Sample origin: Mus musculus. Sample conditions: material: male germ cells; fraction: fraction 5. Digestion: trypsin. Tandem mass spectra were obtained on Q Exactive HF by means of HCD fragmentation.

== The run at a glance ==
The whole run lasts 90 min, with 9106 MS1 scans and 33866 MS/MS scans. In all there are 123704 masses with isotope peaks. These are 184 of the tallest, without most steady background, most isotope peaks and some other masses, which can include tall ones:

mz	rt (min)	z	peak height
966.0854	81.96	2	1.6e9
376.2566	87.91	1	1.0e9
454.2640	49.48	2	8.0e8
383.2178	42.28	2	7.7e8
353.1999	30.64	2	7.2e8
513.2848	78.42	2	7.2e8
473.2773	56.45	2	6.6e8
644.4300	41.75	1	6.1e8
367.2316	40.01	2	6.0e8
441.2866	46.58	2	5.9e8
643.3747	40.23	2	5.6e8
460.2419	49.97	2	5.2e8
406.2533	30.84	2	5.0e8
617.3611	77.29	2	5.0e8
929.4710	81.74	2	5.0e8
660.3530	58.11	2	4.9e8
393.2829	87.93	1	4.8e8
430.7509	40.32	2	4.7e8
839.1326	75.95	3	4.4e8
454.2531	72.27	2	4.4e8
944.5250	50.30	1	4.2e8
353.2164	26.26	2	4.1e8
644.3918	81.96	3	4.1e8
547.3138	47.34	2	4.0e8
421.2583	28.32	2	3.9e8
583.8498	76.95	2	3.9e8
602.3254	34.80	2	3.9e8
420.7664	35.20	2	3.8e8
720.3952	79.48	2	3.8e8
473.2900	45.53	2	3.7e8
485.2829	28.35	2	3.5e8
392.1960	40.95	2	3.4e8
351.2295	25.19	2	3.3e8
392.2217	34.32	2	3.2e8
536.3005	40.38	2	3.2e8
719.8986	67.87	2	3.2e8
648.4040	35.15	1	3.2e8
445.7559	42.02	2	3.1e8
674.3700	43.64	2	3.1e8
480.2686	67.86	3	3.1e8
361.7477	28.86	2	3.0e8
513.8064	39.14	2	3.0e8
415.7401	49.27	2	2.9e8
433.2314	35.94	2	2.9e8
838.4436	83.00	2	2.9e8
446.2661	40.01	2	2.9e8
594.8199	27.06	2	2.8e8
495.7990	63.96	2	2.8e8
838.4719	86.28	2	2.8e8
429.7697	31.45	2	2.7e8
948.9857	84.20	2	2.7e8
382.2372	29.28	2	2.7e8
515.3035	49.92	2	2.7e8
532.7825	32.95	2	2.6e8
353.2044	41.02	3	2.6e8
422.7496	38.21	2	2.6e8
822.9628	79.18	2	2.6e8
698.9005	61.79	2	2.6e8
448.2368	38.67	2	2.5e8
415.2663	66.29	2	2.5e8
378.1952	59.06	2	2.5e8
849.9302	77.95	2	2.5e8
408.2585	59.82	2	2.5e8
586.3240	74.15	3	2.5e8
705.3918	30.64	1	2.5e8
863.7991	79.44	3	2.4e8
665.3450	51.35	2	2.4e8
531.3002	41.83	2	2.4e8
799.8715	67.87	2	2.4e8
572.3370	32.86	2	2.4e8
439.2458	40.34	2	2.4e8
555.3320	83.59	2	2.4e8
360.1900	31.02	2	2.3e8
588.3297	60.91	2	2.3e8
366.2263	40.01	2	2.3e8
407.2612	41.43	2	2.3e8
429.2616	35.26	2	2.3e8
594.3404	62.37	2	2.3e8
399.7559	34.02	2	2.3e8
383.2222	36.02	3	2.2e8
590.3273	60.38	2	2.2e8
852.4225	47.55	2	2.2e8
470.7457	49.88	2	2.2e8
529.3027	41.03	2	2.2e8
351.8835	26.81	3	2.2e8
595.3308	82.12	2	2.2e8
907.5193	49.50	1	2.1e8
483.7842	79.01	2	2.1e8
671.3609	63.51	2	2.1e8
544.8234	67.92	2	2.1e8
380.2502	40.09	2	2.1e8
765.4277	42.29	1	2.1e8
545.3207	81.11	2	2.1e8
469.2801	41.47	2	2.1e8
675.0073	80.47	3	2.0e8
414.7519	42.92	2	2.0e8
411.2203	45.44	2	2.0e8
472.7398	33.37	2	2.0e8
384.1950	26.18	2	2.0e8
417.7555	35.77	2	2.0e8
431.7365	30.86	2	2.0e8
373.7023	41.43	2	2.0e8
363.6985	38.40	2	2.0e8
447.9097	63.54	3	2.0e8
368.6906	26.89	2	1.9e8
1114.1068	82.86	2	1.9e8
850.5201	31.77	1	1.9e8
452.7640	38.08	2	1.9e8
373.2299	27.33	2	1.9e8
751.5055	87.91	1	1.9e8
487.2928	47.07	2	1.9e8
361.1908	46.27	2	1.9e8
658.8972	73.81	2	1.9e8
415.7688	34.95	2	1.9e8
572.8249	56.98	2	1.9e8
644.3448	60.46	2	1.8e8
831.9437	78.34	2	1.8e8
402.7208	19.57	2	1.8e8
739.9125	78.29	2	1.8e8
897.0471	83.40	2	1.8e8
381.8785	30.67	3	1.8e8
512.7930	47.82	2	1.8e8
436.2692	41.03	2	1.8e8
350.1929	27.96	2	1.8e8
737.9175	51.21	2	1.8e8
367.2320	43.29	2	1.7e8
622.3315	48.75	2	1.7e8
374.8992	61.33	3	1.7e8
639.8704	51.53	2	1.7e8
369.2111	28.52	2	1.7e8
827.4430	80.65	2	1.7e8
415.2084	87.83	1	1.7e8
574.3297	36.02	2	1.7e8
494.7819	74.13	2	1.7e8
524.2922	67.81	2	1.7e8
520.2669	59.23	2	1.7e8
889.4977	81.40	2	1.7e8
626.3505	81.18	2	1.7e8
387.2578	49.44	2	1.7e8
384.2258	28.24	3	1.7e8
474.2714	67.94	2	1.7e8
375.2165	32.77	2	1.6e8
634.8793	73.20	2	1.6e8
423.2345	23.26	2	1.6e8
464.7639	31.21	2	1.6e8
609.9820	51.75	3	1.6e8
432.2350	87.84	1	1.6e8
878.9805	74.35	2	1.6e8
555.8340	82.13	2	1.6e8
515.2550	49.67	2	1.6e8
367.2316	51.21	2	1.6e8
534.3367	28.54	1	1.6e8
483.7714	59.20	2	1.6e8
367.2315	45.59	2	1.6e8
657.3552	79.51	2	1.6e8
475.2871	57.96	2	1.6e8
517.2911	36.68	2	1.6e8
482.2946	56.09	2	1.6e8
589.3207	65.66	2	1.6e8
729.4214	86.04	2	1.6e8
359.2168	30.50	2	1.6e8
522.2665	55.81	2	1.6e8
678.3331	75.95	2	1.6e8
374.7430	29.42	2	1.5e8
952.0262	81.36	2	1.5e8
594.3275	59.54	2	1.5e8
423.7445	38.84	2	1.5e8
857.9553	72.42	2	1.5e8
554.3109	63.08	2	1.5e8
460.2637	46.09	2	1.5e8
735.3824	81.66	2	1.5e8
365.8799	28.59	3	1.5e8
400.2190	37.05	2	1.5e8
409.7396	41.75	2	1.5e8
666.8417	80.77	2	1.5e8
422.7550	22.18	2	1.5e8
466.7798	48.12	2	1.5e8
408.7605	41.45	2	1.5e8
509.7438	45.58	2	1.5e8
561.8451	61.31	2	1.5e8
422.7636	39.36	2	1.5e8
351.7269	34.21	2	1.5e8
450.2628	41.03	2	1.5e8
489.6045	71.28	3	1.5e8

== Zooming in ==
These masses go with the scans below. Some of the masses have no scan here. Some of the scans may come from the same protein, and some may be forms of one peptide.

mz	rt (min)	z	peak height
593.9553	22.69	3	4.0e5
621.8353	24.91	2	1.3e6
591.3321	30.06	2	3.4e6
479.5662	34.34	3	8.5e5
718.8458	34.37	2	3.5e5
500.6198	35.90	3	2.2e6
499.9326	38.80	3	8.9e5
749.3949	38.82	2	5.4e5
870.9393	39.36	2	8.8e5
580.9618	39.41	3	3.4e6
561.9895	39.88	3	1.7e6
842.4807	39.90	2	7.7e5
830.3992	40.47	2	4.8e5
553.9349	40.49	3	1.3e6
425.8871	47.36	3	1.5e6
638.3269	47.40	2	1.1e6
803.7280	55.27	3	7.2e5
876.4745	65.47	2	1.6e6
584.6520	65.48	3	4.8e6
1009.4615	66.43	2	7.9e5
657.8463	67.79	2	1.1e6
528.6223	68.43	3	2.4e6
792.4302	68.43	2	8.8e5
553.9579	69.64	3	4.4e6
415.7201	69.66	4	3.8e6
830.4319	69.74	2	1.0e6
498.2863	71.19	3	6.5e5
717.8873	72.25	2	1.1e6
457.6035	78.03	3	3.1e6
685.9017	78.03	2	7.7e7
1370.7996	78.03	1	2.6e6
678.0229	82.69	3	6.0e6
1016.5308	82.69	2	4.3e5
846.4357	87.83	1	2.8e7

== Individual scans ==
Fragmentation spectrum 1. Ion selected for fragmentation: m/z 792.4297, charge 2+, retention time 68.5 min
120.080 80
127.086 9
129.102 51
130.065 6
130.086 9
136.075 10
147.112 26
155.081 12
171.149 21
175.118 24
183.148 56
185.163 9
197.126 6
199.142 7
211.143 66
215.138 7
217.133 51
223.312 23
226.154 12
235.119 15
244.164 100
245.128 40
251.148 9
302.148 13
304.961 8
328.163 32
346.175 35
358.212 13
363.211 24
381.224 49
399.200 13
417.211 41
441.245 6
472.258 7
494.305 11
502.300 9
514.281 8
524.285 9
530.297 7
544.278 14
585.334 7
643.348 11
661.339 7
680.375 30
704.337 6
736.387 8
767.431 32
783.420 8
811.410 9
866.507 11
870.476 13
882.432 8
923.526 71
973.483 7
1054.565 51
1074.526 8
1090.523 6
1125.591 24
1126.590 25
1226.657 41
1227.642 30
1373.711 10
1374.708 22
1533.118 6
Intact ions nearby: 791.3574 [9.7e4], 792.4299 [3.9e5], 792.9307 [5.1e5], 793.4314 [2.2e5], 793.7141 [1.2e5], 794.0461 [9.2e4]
Interpretation: LPFTAMGVSSVIHPK
Probability correct: 99%
Lower-ranked matches: none in contention
Ions assigned: y1 147.112; y2 244.164; y3 381.224; y4 494.305; y7 767.431; y8 866.507; y9 923.526; y10 1054.565; y11 1125.591; y12 1226.657; y13 1373.711; b2 211.143; b3 358.212; b5 530.297; b6 661.339; y1-H2O 129.102; y1-NH3 130.086; y2-H2O 226.154; y3-H2O 363.211; b4-H2O 441.245; b10-H2O 973.483; a2 183.148; a5 502.300; p-H2O^2 783.420; internal-PF-CO 217.133; internal-HP 235.119; internal-PF 245.128; internal-IH 251.148; internal-PFT-H2O 328.163; internal-PFT 346.175; internal-PFTA 417.211; imm. F 120.080; y11 iso1 1126.590

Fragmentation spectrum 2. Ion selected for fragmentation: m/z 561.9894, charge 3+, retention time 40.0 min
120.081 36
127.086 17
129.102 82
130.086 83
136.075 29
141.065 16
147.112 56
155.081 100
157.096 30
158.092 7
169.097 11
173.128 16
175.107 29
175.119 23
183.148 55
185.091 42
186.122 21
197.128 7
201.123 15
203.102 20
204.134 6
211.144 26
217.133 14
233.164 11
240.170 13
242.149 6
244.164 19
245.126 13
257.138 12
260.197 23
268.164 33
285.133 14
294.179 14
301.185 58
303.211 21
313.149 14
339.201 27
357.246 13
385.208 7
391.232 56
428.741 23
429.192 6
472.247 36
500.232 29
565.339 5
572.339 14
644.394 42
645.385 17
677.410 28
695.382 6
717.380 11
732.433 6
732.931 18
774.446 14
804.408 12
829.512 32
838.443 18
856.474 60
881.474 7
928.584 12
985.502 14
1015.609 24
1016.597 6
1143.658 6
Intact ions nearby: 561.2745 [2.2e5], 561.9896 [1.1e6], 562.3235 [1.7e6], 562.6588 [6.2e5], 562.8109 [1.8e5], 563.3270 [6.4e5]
Interpretation: TTQPIQSVGKPSSIIK
Probability correct: 99%
Lower-ranked matches: none in contention
Ions assigned: y1 147.112; y2 260.197; y6 644.394; y8 829.512; y9 928.584; y10 1015.609; y11 1143.658; y11^2 572.339; y13^2 677.410; b2 203.102; y1-H2O 129.102; y1-NH3 130.086; y14-H2O^2 732.433; y14-NH3^2 732.931; b2-H2O 185.091; b3-H2O 313.149; a2 175.107; internal-QPI 339.201; internal-PSSI 385.208

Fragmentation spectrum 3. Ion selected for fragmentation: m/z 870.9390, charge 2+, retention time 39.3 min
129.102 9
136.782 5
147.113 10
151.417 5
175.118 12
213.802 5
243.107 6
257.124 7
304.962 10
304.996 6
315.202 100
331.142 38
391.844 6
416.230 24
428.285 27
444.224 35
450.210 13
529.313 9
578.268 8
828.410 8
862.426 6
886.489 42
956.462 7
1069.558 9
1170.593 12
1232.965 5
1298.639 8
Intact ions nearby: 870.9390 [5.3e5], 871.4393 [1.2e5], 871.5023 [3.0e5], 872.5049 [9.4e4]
Interpretation: ISNQQTLQHLQGMSR
Probability correct: 99%
Lower-ranked matches: none in contention
Ions assigned: y1 175.118; y4 450.210; y5 578.268; y7 828.410; y8 956.462; y9 1069.558; y10 1170.593; y11 1298.639; p-NH3^2 862.426

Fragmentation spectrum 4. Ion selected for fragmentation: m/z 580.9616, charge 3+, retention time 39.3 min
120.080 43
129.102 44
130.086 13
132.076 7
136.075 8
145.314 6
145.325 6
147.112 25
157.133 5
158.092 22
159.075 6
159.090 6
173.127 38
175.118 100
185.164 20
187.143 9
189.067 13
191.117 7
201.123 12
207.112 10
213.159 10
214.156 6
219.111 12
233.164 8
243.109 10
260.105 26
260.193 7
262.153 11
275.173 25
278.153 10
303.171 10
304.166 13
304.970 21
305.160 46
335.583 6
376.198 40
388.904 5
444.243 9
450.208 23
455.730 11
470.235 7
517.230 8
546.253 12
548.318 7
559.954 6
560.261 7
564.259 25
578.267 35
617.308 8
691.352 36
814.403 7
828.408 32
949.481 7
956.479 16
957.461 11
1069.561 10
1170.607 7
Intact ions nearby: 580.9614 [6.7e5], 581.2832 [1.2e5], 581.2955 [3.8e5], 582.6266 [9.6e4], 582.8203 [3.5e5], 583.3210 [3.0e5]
The same neutral mass as scan 3, at another charge and at about the same time. Shared peaks include scan 3's y1, y4, y5, y7, y8, y9 and y10.
Interpretation: ISNQQTLQHLQGMSR
Probability correct: 99%
Lower-ranked matches: none in contention
Ions assigned: y1 175.118; y2 262.153; y4 450.208; y5 578.267; y6 691.352; y7 828.408; y8 956.479; y9 1069.561; y10 1170.607; y14^2 814.403; b2 201.123; y1-NH3 158.092; y5-H2O 560.261; y8-NH3^2 470.235; a2 173.127

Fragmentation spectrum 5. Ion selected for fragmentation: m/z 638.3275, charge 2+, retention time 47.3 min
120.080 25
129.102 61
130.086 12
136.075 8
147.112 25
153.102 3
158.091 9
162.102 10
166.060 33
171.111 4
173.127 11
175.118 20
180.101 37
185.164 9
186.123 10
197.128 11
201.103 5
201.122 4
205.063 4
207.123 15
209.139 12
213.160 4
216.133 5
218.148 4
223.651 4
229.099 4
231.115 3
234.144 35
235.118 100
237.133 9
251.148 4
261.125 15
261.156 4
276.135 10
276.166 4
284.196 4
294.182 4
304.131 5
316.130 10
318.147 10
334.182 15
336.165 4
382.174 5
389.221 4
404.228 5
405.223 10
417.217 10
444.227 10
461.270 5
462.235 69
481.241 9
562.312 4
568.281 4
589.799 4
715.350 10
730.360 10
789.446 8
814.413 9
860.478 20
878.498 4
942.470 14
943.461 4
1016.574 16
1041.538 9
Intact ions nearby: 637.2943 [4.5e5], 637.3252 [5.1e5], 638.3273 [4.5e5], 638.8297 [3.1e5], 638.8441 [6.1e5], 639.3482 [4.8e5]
Interpretation: PHVAYFVPMSK
Probability correct: 99%
Lower-ranked matches: none in contention
Ions assigned: y1 147.112; y2 234.144; y4 462.235; y8 942.470; y9 1041.538; y10^2 589.799; b2 235.118; b3 334.182; b4 405.223; b5 568.281; b6 715.350; b7 814.413; y1-H2O 129.102; y1-NH3 130.086; y2-H2O 216.133; y4-H2O 444.227; a2 207.123; internal-VA 171.111; internal-VP 197.128; internal-PM-CO 201.103; internal-HV-CO 209.139; internal-PM 229.099; internal-HV 237.133; internal-PMS 316.130; internal-AYF 382.174; internal-VAYF 481.241; imm. F 120.080; imm. Y 136.075

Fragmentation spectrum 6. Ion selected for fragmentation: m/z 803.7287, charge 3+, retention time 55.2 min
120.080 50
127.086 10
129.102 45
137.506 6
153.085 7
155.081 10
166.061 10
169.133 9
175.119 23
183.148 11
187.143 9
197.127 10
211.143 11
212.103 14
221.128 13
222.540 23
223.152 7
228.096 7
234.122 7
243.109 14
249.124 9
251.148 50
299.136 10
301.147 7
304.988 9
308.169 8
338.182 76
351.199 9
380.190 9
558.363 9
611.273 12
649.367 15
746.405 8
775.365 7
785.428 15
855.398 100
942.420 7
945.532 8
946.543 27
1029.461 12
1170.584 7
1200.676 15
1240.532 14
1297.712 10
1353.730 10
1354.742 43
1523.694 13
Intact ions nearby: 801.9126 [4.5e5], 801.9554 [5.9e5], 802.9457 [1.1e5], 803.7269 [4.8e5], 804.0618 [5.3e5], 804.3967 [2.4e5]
Interpretation: FTNQGPIKPVSPNSSPFGTDYR
Probability correct: 90%
Lower-ranked matches: none in contention
Ions assigned: y1 175.119; y2 338.182; y5 611.273; y7 855.398; y8 942.420; y9 1029.461; y14 1523.694; b2 249.124; a2 221.128; internal-SPN 299.136; imm. F 120.080

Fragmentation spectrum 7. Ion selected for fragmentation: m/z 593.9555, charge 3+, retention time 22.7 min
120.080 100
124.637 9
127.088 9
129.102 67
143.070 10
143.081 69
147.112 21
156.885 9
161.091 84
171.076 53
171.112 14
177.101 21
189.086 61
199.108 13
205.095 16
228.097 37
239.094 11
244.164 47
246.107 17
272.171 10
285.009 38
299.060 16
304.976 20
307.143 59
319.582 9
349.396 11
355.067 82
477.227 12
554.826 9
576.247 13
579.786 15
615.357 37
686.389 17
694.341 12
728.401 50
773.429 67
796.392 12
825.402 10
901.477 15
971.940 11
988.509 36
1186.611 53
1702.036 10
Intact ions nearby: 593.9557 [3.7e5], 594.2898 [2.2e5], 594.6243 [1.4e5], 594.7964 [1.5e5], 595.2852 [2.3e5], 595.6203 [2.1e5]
Interpretation: STGFSNPTSQSASQRPK
Probability correct: 99%
Lower-ranked matches: none in contention
Ions assigned: y1 147.112; y2 244.164; y5 615.357; y6 686.389; y7 773.429; y8 901.477; y9 988.509; y11 1186.611; y13^2 694.341; y15^2 796.392; b2 189.086; b3 246.107; y1-H2O 129.102; b2-H2O 171.076; b3-H2O 228.097; b6-H2O 576.247; a2 161.091; internal-PT-CO 171.112; internal-GF-CO 177.101; internal-PT 199.108; internal-GF 205.095; imm. F 120.080

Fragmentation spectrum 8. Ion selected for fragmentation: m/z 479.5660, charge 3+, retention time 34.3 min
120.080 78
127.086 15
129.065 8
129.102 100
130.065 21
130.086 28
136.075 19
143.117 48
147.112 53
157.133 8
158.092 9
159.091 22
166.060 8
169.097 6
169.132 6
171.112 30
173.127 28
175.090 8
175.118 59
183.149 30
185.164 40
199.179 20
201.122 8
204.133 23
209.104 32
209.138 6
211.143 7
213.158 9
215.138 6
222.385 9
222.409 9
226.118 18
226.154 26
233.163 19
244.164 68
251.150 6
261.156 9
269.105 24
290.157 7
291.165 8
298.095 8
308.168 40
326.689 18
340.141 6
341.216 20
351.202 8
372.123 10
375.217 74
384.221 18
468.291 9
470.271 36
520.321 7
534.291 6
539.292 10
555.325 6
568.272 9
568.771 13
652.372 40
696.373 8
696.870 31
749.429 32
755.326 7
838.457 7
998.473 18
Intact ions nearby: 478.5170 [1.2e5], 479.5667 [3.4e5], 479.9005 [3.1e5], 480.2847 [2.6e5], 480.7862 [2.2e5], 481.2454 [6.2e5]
Interpretation: VAMHC[+57.0215]LWHGTPK
Probability correct: 90%
Lower-ranked matches: VAMHC[+57.0215]WLHGTPK, probability 5%
Two adjacent residues could be the other way round.
Ions assigned (best match): y1 147.112; y2 244.164; y5 539.292; y7 838.457; y8 998.473; y9^2 568.272; b2 171.112; y1-H2O 129.102; y1-NH3 130.086; y2-H2O 226.154; y4-H2O 384.221; a2 143.117; internal-AMH 340.141; imm. W 159.091; y9^2 iso1 568.771

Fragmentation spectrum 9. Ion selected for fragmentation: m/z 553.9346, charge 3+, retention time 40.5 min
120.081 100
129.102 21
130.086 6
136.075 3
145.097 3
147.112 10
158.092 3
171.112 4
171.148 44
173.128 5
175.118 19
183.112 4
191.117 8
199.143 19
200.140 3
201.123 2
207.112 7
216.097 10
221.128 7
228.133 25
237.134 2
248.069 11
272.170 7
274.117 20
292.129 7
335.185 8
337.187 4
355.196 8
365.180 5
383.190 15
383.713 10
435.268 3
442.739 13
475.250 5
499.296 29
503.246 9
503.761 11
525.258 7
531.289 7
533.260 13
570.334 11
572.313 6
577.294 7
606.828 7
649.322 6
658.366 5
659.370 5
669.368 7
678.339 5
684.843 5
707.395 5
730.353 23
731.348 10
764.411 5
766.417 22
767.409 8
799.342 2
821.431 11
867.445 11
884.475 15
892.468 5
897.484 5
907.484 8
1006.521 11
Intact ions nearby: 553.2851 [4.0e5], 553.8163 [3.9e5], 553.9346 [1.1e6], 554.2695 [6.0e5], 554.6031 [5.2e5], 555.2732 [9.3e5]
Interpretation: GSFAGSFGGAGGHAPGVAR
Probability correct: 99%
Lower-ranked matches: none in contention
Ions assigned: y1 175.118; y5 499.296; y6 570.334; y7 707.395; y8 764.411; y9 821.431; y10 892.468; y11^2 475.250; y12 1006.521; y12^2 503.761; y13^2 577.294; y15^2 649.322; y16^2 684.843; b3 292.129; y1-NH3 158.092; b3-H2O 274.117; internal-AGS 216.097; internal-GVA 228.133; imm. F 120.081

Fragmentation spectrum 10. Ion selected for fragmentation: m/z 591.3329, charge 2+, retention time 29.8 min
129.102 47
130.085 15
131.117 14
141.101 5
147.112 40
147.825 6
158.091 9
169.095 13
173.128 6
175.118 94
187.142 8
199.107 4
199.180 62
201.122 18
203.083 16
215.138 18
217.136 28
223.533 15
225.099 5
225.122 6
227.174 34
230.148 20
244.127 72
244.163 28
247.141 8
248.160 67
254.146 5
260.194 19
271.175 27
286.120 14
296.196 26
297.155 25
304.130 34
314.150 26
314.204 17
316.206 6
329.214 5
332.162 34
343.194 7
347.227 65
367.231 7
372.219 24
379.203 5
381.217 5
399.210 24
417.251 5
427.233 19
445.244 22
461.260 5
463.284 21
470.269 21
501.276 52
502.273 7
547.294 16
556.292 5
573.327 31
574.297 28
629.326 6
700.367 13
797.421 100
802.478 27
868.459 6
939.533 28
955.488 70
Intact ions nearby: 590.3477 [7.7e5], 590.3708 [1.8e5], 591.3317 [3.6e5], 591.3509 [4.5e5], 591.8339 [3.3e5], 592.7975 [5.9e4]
Interpretation: LLSAPAQPAASR
Probability correct: 99%
Lower-ranked matches: none in contention
Ions assigned: y1 175.118; y5 501.276; y6 629.326; y7 700.367; y8 797.421; y8^2 399.210; y9 868.459; y10 955.488; b2 227.174; b3 314.204; y1-NH3 158.091; b3-H2O 296.196; b4-H2O 367.231; a2 199.180; internal-PAQ 297.155

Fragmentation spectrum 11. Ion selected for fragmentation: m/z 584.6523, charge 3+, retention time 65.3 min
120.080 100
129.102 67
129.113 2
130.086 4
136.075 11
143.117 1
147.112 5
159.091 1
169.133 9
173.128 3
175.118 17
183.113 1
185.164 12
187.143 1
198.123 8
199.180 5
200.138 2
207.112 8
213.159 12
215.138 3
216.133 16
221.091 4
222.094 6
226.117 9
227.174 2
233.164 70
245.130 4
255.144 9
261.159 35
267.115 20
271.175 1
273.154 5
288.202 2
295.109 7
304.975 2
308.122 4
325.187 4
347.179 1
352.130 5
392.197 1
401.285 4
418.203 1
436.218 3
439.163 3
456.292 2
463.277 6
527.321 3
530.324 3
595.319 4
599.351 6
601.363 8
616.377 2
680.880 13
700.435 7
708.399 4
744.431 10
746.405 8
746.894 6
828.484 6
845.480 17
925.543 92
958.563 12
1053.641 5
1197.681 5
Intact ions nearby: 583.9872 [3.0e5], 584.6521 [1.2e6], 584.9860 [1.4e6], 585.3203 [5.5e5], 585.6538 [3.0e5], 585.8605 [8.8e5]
Interpretation: FLMYGSKPQVAEIIR
Probability correct: 99%
Lower-ranked matches: none in contention
Ions assigned: y1 175.118; y2 288.202; y3 401.285; y4 530.324; y5 601.363; y6 700.435; y7 828.484; y8 925.543; y8^2 463.277; y9 1053.641; y9^2 527.321; y11 1197.681; y11^2 599.351; y12^2 680.880; y13^2 746.405; b2 261.159; b3 392.197; y2-NH3 271.175; a2 233.164; internal-PQ-CO 198.123; internal-II-CO 199.180; internal-SK 216.133; internal-YG 221.091; internal-PQ 226.117; internal-II 227.174; internal-LM 245.130; internal-GSK-H2O 255.144; internal-MY-CO 267.115; internal-GSK 273.154; internal-MY 295.109; internal-YGS 308.122; internal-PQV 325.187; internal-MYG 352.130; internal-YGSK 436.218; internal-MYGS 439.163; imm. F 120.080; imm. R 129.113; imm. Y 136.075

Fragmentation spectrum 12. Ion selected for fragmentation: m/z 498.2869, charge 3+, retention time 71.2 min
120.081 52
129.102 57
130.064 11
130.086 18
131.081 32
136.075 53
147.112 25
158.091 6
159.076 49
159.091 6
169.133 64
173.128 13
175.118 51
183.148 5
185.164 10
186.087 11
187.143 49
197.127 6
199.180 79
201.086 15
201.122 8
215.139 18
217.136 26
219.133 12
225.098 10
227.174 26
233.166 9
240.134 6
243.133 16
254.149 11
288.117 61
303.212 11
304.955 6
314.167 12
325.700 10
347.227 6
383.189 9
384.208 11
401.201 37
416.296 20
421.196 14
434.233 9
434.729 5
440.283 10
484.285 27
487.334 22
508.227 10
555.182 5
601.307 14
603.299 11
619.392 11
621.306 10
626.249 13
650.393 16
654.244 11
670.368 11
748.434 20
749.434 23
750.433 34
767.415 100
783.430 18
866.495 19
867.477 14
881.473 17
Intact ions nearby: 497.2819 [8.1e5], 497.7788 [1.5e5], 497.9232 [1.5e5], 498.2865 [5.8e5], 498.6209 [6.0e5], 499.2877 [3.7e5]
Interpretation: ILSAELVPWHSLK
Probability correct: 99%
Lower-ranked matches: none in contention
Ions assigned: y1 147.112; y3 347.227; y4 484.285; y5 670.368; y6 767.415; y6^2 384.208; b2 227.174; y1-H2O 129.102; y1-NH3 130.086; a2 199.180; internal-SAE 288.117; internal-AEL 314.167; internal-LSAE 401.201; internal-PWH 421.196; internal-PWHS 508.227; imm. W 159.091

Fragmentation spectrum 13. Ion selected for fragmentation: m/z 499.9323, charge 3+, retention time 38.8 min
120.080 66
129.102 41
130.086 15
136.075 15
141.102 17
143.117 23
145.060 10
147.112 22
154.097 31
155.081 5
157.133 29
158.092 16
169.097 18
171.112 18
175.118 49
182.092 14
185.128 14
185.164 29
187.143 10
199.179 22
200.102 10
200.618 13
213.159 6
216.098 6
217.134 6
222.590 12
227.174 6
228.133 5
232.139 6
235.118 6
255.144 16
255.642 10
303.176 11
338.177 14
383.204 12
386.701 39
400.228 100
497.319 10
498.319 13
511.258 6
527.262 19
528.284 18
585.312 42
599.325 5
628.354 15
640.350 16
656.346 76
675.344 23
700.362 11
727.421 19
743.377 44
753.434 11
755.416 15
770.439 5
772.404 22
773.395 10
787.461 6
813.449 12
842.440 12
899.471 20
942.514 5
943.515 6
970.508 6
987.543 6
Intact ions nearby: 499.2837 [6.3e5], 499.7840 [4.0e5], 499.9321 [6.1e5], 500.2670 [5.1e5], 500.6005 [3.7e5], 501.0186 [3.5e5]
Interpretation: RLWEAVSGAQPAGR
Probability correct: 99%
Lower-ranked matches: none in contention
Ions assigned: y1 175.118; y2 232.139; y3 303.176; y4 400.228; y4^2 200.618; y5 528.284; y6 599.325; y8 743.377; b4 585.312; b5 656.346; b6 755.416; b8 899.471; b9 970.508; y1-NH3 158.092; y4-NH3 383.204; y5-NH3 511.258; a5 628.354; a6 727.421; a9 942.514; internal-SGA 216.098; a9 iso1 943.515

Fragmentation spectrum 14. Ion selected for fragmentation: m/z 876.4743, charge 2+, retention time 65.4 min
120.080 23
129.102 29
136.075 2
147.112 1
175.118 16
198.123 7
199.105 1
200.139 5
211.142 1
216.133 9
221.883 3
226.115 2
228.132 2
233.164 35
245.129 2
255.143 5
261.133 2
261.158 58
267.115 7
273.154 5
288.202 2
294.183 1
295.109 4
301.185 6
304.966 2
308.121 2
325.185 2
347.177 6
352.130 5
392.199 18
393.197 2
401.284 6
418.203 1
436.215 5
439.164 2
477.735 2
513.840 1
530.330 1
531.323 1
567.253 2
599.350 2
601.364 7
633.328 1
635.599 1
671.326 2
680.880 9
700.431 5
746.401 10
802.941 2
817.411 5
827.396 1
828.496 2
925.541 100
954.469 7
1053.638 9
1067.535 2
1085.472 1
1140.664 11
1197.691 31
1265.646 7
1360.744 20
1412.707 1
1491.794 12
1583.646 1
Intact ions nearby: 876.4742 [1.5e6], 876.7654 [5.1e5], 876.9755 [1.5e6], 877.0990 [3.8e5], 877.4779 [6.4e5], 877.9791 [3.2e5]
Same neutral mass as scan 11, in a different charge state and at about the same time. Shared peaks include that scan's y6, y7, y8, y9, y11, y11^2, y12^2 and y13^2.
Interpretation: FLMYGSKPQVAEIIR
Probability correct: 99%
Lower-ranked matches: none in contention
Ions assigned: y1 175.118; y2 288.202; y3 401.284; y4 530.330; y5 601.364; y6 700.431; y7 828.496; y8 925.541; y9 1053.638; y10 1140.664; y11 1197.691; y11^2 599.350; y12 1360.744; y12^2 680.880; y13 1491.794; y13^2 746.401; y14^2 802.941; b2 261.158; b3 392.199; a2 233.164; internal-PQ-CO 198.123; internal-SK 216.133; internal-PQ 226.115; internal-LM 245.129; internal-GSK-H2O 255.143; internal-MY-CO 267.115; internal-GSK 273.154; internal-MY 295.109; internal-YGS 308.121; internal-PQV 325.185; internal-MYG 352.130; internal-YGSK 436.215; internal-MYGS 439.164; imm. F 120.080; imm. Y 136.075
Probable co-eluting peptide: NLYHNLC[+57.0215]TSLFPTIHGNDEVKR (3+, m/z 876.77): b2 228.132; y4 531.323; y7 817.411; y8 954.469; y11 1265.646

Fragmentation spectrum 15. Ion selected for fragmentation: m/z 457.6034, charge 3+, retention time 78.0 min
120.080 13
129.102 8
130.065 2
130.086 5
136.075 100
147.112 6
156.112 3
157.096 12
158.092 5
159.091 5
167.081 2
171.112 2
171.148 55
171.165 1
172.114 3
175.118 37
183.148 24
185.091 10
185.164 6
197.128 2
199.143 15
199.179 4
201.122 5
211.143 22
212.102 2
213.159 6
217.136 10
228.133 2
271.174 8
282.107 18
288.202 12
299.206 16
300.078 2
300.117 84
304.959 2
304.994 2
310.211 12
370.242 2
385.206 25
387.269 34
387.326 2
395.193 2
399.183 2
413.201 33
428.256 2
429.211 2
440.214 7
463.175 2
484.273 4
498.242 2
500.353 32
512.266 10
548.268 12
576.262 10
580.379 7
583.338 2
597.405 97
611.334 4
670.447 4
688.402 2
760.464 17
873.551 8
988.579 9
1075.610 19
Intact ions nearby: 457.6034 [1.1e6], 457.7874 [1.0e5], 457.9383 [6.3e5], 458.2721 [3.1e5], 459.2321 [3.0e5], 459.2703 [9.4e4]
Interpretation: VVPSDLYPLVLR
Probability correct: 99%
Lower-ranked matches: none in contention
Ions assigned: y1 175.118; y2 288.202; y3 387.269; y4 500.353; y5 597.405; y5^2 299.206; y6 760.464; y7 873.551; y8 988.579; y9 1075.610; b2 199.143; b6 611.334; y1-NH3 158.092; y2-NH3 271.174; y3-NH3 370.242; y5-NH3 580.379; a2 171.148; a6 583.338; internal-PS-CO 157.096; internal-PS-H2O 167.081; internal-PL-CO 183.148; internal-PS 185.091; internal-LV-CO 185.164; internal-VP 197.128; internal-PL 211.143; internal-LV 213.159; internal-PSD-H2O 282.107; internal-PSD 300.117; internal-PLV 310.211; internal-VPSD 399.183; internal-PSDL 413.201; internal-PSDLY 576.262; imm. Y 136.075

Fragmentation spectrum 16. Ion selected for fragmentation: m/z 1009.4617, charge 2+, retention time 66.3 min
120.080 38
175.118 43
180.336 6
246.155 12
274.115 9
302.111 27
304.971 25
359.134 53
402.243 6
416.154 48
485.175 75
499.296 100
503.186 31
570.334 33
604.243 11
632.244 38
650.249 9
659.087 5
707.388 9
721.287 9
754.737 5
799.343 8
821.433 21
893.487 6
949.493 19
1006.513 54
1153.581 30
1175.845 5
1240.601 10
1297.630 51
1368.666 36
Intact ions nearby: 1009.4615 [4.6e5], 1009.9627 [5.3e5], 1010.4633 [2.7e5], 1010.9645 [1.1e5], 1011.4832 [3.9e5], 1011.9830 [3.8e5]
Compared with scan 9, this peptide measures about 358.13 Da heavier. Recurring here: that scan's y1, y5, y6, y7, y9 and y12. Moved by the same mass: scan 9's b3 to 650.249 (b7 here).
Interpretation: GN[-17.0265]FGGSFAGSFGGAGGHAPGVAR
Probability correct: 70%
Lower-ranked matches: none in contention
Ions assigned: y1 175.118; y2 246.155; y4 402.243; y5 499.296; y6 570.334; y7 707.388; y9 821.433; y11 949.493; y12 1006.513; y13 1153.581; y14 1240.601; y15 1297.630; y16 1368.666; b3 302.111; b4 359.134; b5 416.154; b6 503.186; b7 650.249; b8 721.287; b6-H2O 485.175; b7-H2O 632.244; a3 274.115; imm. F 120.080

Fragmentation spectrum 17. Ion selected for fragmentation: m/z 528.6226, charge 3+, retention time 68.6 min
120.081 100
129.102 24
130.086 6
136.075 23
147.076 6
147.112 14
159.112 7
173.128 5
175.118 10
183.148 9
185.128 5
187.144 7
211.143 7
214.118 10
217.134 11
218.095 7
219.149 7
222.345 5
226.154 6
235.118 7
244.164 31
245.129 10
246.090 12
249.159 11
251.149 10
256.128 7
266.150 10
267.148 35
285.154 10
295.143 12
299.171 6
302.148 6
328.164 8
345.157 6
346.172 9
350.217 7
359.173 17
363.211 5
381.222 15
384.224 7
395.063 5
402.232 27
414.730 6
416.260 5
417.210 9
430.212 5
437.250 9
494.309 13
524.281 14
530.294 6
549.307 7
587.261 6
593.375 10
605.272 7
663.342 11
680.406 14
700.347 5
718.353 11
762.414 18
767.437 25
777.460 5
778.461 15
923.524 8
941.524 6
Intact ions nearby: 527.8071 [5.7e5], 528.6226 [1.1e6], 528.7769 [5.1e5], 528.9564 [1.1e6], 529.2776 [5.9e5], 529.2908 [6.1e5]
The same neutral mass as scan 1, at another charge and at about the same time. Recurring here: that scan's b2, b5, y1, y2, y3, y4, y7 and y9.
Interpretation: LPFTAMGVSSVIHPK
Probability correct: 99%
Lower-ranked matches: none in contention
Ions assigned: y1 147.112; y2 244.164; y3 381.222; y4 494.309; y5 593.375; y6 680.406; y7 767.437; y7^2 384.224; y9 923.524; b2 211.143; b5 530.294; b7 718.353; y1-H2O 129.102; y1-NH3 130.086; y2-H2O 226.154; y3-H2O 363.211; b7-H2O 700.347; a2 183.148; internal-PFT-H2O 328.164; internal-PFT 346.172; internal-VIH 350.217; internal-AMGV 359.173; internal-PFTA 417.210; internal-SVIH 437.250; internal-PFTAMG 605.272; imm. F 120.081

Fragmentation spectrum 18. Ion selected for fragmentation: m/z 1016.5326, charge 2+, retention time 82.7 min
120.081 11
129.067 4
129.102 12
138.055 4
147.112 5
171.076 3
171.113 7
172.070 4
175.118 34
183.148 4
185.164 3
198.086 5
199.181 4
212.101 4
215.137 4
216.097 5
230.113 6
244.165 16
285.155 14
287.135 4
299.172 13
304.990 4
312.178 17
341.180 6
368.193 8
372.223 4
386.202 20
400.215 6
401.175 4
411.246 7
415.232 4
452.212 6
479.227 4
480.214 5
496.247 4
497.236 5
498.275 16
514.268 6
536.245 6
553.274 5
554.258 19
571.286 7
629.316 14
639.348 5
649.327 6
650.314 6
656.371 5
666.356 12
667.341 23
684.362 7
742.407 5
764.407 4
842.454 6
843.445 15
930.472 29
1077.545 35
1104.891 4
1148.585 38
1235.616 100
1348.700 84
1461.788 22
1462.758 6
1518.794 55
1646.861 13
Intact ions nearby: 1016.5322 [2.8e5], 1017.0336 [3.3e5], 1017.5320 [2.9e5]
Interpretation: LGNTQGIISAFSTIMSVHR
Probability correct: 99%
Lower-ranked matches: none in contention
Ions assigned: y1 175.118; y2 312.178; y3 411.246; y4 498.275; y5 629.316; y6 742.407; y7 843.445; y8 930.472; y9 1077.545; y10 1148.585; y11 1235.616; y12 1348.700; y13 1461.788; y14 1518.794; y15 1646.861; b2 171.113; b3 285.155; b4 386.202; b5 514.268; b6 571.286; b7 684.362; b4-H2O 368.193; b5-H2O 496.247; b5-NH3 497.236; b6-H2O 553.274; b6-NH3 554.258; b7-H2O 666.356; b7-NH3 667.341; a7 656.371; internal-GN 172.070; internal-NT-H2O 198.086; internal-TQ-H2O 212.101; internal-TI 215.137; internal-NT 216.097; internal-TQ 230.113; internal-TQG 287.135; internal-QGI 299.172; internal-TQGI 400.215; internal-GNTQ 401.175; imm. F 120.081

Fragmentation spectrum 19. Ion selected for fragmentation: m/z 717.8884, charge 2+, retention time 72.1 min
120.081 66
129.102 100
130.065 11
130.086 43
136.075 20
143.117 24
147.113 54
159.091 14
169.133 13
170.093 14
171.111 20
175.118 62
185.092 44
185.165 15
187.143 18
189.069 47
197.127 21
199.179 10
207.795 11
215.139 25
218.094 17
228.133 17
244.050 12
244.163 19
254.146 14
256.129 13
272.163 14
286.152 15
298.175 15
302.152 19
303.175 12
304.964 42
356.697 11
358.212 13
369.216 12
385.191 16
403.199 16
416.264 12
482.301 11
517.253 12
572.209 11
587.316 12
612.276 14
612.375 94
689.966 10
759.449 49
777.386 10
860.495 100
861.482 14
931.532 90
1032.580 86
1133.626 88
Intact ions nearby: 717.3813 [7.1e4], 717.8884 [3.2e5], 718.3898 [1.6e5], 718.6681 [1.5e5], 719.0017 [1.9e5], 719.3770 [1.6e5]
Interpretation: MGITTATFPVLQR
Probability correct: 99%
Lower-ranked matches: none in contention
Ions assigned: y1 175.118; y2 303.175; y3 416.264; y5 612.375; y6 759.449; y7 860.495; y8 931.532; y9 1032.580; y10 1133.626; b2 189.069; b3 302.152; b4 403.199; y2-NH3 286.152; b4-H2O 385.191; internal-GI-CO 143.117; internal-PV-CO 169.133; internal-GI 171.111; internal-IT-CO 187.143; internal-PV 197.127; internal-IT 215.139; imm. F 120.081

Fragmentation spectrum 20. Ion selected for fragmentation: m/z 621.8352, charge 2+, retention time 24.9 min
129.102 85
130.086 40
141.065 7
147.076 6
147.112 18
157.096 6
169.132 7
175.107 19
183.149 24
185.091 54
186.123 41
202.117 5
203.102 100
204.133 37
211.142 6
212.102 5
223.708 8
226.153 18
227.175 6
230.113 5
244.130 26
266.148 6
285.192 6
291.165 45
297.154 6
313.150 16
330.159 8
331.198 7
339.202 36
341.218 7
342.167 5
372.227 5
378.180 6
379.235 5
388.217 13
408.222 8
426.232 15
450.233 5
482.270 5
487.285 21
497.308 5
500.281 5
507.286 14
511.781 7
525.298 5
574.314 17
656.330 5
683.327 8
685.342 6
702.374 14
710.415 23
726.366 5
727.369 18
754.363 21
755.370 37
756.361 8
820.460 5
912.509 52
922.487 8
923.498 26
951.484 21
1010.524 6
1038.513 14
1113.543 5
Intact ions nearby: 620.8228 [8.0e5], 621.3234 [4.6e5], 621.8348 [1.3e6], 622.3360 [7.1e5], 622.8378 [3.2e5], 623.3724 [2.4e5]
Against scan 2, this peptide measures about 441.29 Da lighter. Shared peaks include scan 2's b2. Shifted by that mass: scan 2's y8 to 388.217 (y4 here), y9 to 487.285 (y5 here), y10 to 574.314 (y6 here), y11 to 702.374 (y7 here).
Interpretation: TTQPIQSVGKPS
Probability correct: 99%
Lower-ranked matches: none in contention
Ions assigned: y3 331.198; y4 388.217; y5 487.285; y6 574.314; y7 702.374; y9 912.509; b2 203.102; y7-NH3 685.342; b2-H2O 185.091; b3-H2O 313.150; b10-H2O^2 511.781; a2 175.107; internal-SVG 244.130; internal-VGK 285.192; internal-QPI 339.202; internal-PIQS 426.232; internal-PIQSV 525.298

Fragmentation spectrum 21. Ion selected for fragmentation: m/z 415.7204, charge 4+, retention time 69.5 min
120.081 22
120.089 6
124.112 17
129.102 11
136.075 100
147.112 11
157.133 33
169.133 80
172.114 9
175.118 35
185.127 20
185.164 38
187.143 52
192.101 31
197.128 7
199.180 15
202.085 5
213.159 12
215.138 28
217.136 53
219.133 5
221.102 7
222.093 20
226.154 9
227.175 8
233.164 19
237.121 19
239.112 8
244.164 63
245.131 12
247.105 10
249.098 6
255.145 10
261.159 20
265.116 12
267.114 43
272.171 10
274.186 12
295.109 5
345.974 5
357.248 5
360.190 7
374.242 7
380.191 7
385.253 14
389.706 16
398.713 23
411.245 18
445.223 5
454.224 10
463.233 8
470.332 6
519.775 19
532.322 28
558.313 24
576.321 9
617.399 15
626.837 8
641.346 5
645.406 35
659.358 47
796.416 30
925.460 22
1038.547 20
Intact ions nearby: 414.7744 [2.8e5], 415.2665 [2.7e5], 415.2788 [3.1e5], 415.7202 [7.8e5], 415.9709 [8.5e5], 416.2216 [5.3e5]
Interpretation: IMYTILEHTFHVR
Probability correct: 99%
Lower-ranked matches: none in contention
Ions assigned: y1 175.118; y2 274.186; y3 411.245; y4 558.313; y5 659.358; y6 796.416; y6^2 398.713; y7 925.460; y7^2 463.233; y8 1038.547; y8^2 519.775; y9^2 576.321; y10^2 626.837; b2 245.131; y5-H2O 641.346; y6-H2O^2 389.706; y7-H2O^2 454.224; a2 217.136; internal-LEH 380.191; imm. F 120.081; imm. Y 136.075

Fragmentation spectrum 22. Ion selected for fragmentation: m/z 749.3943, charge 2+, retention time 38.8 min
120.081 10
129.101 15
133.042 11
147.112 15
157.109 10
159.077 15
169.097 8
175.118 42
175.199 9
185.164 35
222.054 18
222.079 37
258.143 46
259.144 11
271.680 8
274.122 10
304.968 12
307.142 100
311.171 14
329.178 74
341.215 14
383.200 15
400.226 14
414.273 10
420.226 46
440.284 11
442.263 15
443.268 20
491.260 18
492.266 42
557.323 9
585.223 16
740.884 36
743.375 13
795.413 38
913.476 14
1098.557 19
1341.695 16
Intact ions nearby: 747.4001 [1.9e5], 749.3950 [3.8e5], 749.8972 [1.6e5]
The same neutral mass as scan 13, in a different charge state and at about the same time. Shared peaks include scan 13's y1, y4 and y8.
Interpretation: RLWEAVSGAQPAGR
Probability correct: 90%
Lower-ranked matches: none in contention
Ions assigned: y1 175.118; y4 400.226; y8 743.375; y10 913.476; y13 1341.695; b10 1098.557; y1-H2O 157.109; y4-NH3 383.200; p-NH3^2 740.884

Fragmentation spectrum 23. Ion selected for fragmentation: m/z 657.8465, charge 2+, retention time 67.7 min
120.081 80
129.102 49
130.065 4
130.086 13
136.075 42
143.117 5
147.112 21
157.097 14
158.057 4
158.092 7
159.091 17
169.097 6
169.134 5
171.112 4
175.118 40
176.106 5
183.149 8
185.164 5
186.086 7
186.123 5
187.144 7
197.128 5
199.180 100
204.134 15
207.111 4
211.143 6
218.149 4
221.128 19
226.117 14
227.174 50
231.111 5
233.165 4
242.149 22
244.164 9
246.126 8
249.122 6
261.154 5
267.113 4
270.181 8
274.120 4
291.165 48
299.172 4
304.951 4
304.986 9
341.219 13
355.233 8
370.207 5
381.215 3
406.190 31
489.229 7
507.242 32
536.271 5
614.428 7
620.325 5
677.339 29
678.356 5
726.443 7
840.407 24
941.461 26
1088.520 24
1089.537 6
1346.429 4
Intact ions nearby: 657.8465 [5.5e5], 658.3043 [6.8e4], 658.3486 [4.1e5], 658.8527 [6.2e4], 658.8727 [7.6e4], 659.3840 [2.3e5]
Interpretation: LIFTYGLTN[+0.9840]SGK
Probability correct: 99%
Lower-ranked matches: none in contention
Ions assigned: y1 147.112; y2 204.134; y3 291.165; y4 406.190; y5 507.242; y6 620.325; y7 677.339; y8 840.407; y9 941.461; y10 1088.520; b2 227.174; y1-H2O 129.102; y1-NH3 130.086; y2-H2O 186.123; y5-H2O 489.229; a2 199.180; internal-GL-CO 143.117; internal-GL 171.112; internal-FT-CO 221.128; internal-FT-H2O 231.111; internal-FT 249.122; imm. F 120.081; imm. Y 136.075

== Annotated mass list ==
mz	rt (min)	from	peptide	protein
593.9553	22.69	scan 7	STGFSNPTSQSASQRPK	Ccdc28a
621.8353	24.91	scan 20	TTQPIQSVGKPS	Rbbp6
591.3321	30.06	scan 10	LLSAPAQPAASR	Gars1
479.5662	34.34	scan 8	VAMHC[+57.0215]LWHGTPK	Pum3
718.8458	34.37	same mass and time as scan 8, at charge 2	VAMHC[+57.0215]LWHGTPK	Pum3
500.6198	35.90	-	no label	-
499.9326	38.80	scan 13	RLWEAVSGAQPAGR	Znf346
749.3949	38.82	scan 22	RLWEAVSGAQPAGR	Znf346
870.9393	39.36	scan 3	ISNQQTLQHLQGMSR	Brip1
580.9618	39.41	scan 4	ISNQQTLQHLQGMSR	Brip1
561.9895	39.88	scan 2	TTQPIQSVGKPSSIIK	Rbbp6
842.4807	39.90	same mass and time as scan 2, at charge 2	TTQPIQSVGKPSSIIK	Rbbp6
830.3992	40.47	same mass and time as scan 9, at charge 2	GSFAGSFGGAGGHAPGVAR	Hnrnpm
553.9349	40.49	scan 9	GSFAGSFGGAGGHAPGVAR	Hnrnpm
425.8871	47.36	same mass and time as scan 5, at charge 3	PHVAYFVPMSK	Yars1
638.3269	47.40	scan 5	PHVAYFVPMSK	Yars1
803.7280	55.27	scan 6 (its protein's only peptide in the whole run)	FTNQGPIKPVSPNSSPFGTDYR	Cttnbp2nl (rests on one peptide)
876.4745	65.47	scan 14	FLMYGSKPQVAEIIR	Pum3
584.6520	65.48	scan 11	FLMYGSKPQVAEIIR	Pum3
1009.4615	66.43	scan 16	GN[-17.0265]FGGSFAGSFGGAGGHAPGVAR (uncertain)	Hnrnpm, if the peptide is right
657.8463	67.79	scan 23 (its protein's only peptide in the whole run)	LIFTYGLTN[+0.9840]SGK	Kif20b (rests on one peptide)
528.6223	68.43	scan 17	LPFTAMGVSSVIHPK	Cpox
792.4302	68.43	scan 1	LPFTAMGVSSVIHPK	Cpox
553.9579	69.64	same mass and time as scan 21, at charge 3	IMYTILEHTFHVR	Gars1
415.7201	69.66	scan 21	IMYTILEHTFHVR	Gars1
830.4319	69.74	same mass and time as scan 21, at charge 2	IMYTILEHTFHVR	Gars1
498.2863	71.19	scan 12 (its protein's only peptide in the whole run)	ILSAELVPWHSLK	Cep70 (rests on one peptide)
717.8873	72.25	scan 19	MGITTATFPVLQR	Brip1
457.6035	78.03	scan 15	VVPSDLYPLVLR	Nolc1
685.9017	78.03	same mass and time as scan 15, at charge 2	VVPSDLYPLVLR	Nolc1
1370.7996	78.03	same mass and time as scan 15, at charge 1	VVPSDLYPLVLR	Nolc1
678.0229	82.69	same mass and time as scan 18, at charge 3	LGNTQGIISAFSTIMSVHR	Atp5po
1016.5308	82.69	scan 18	LGNTQGIISAFSTIMSVHR	Atp5po
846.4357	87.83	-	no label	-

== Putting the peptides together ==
- Scans 2 and 20: 2 peptides of E3 ubiquitin-protein ligase RBBP6 (Rbbp6, P97868). These scans cover residues 1336-1351 of its 1790 residues.
- Scans 3, 4 and 19: 2 peptides of Fanconi anemia group J protein homolog (Brip1, Q5SXJ3). These scans cover residues 322-336 and 483-495 of its 1174 residues.
- Scans 8, 11 and 14: 2 peptides of Pumilio homolog 3 (Pum3, Q8BKS9). These scans cover residues 221-235 and 366-377 of its 647 residues.
- Scans 10 and 21: 2 peptides of Glycine--tRNA ligase (Gars1, Q9CZD3). These scans cover residues 33-44 and 574-586 of its 729 residues.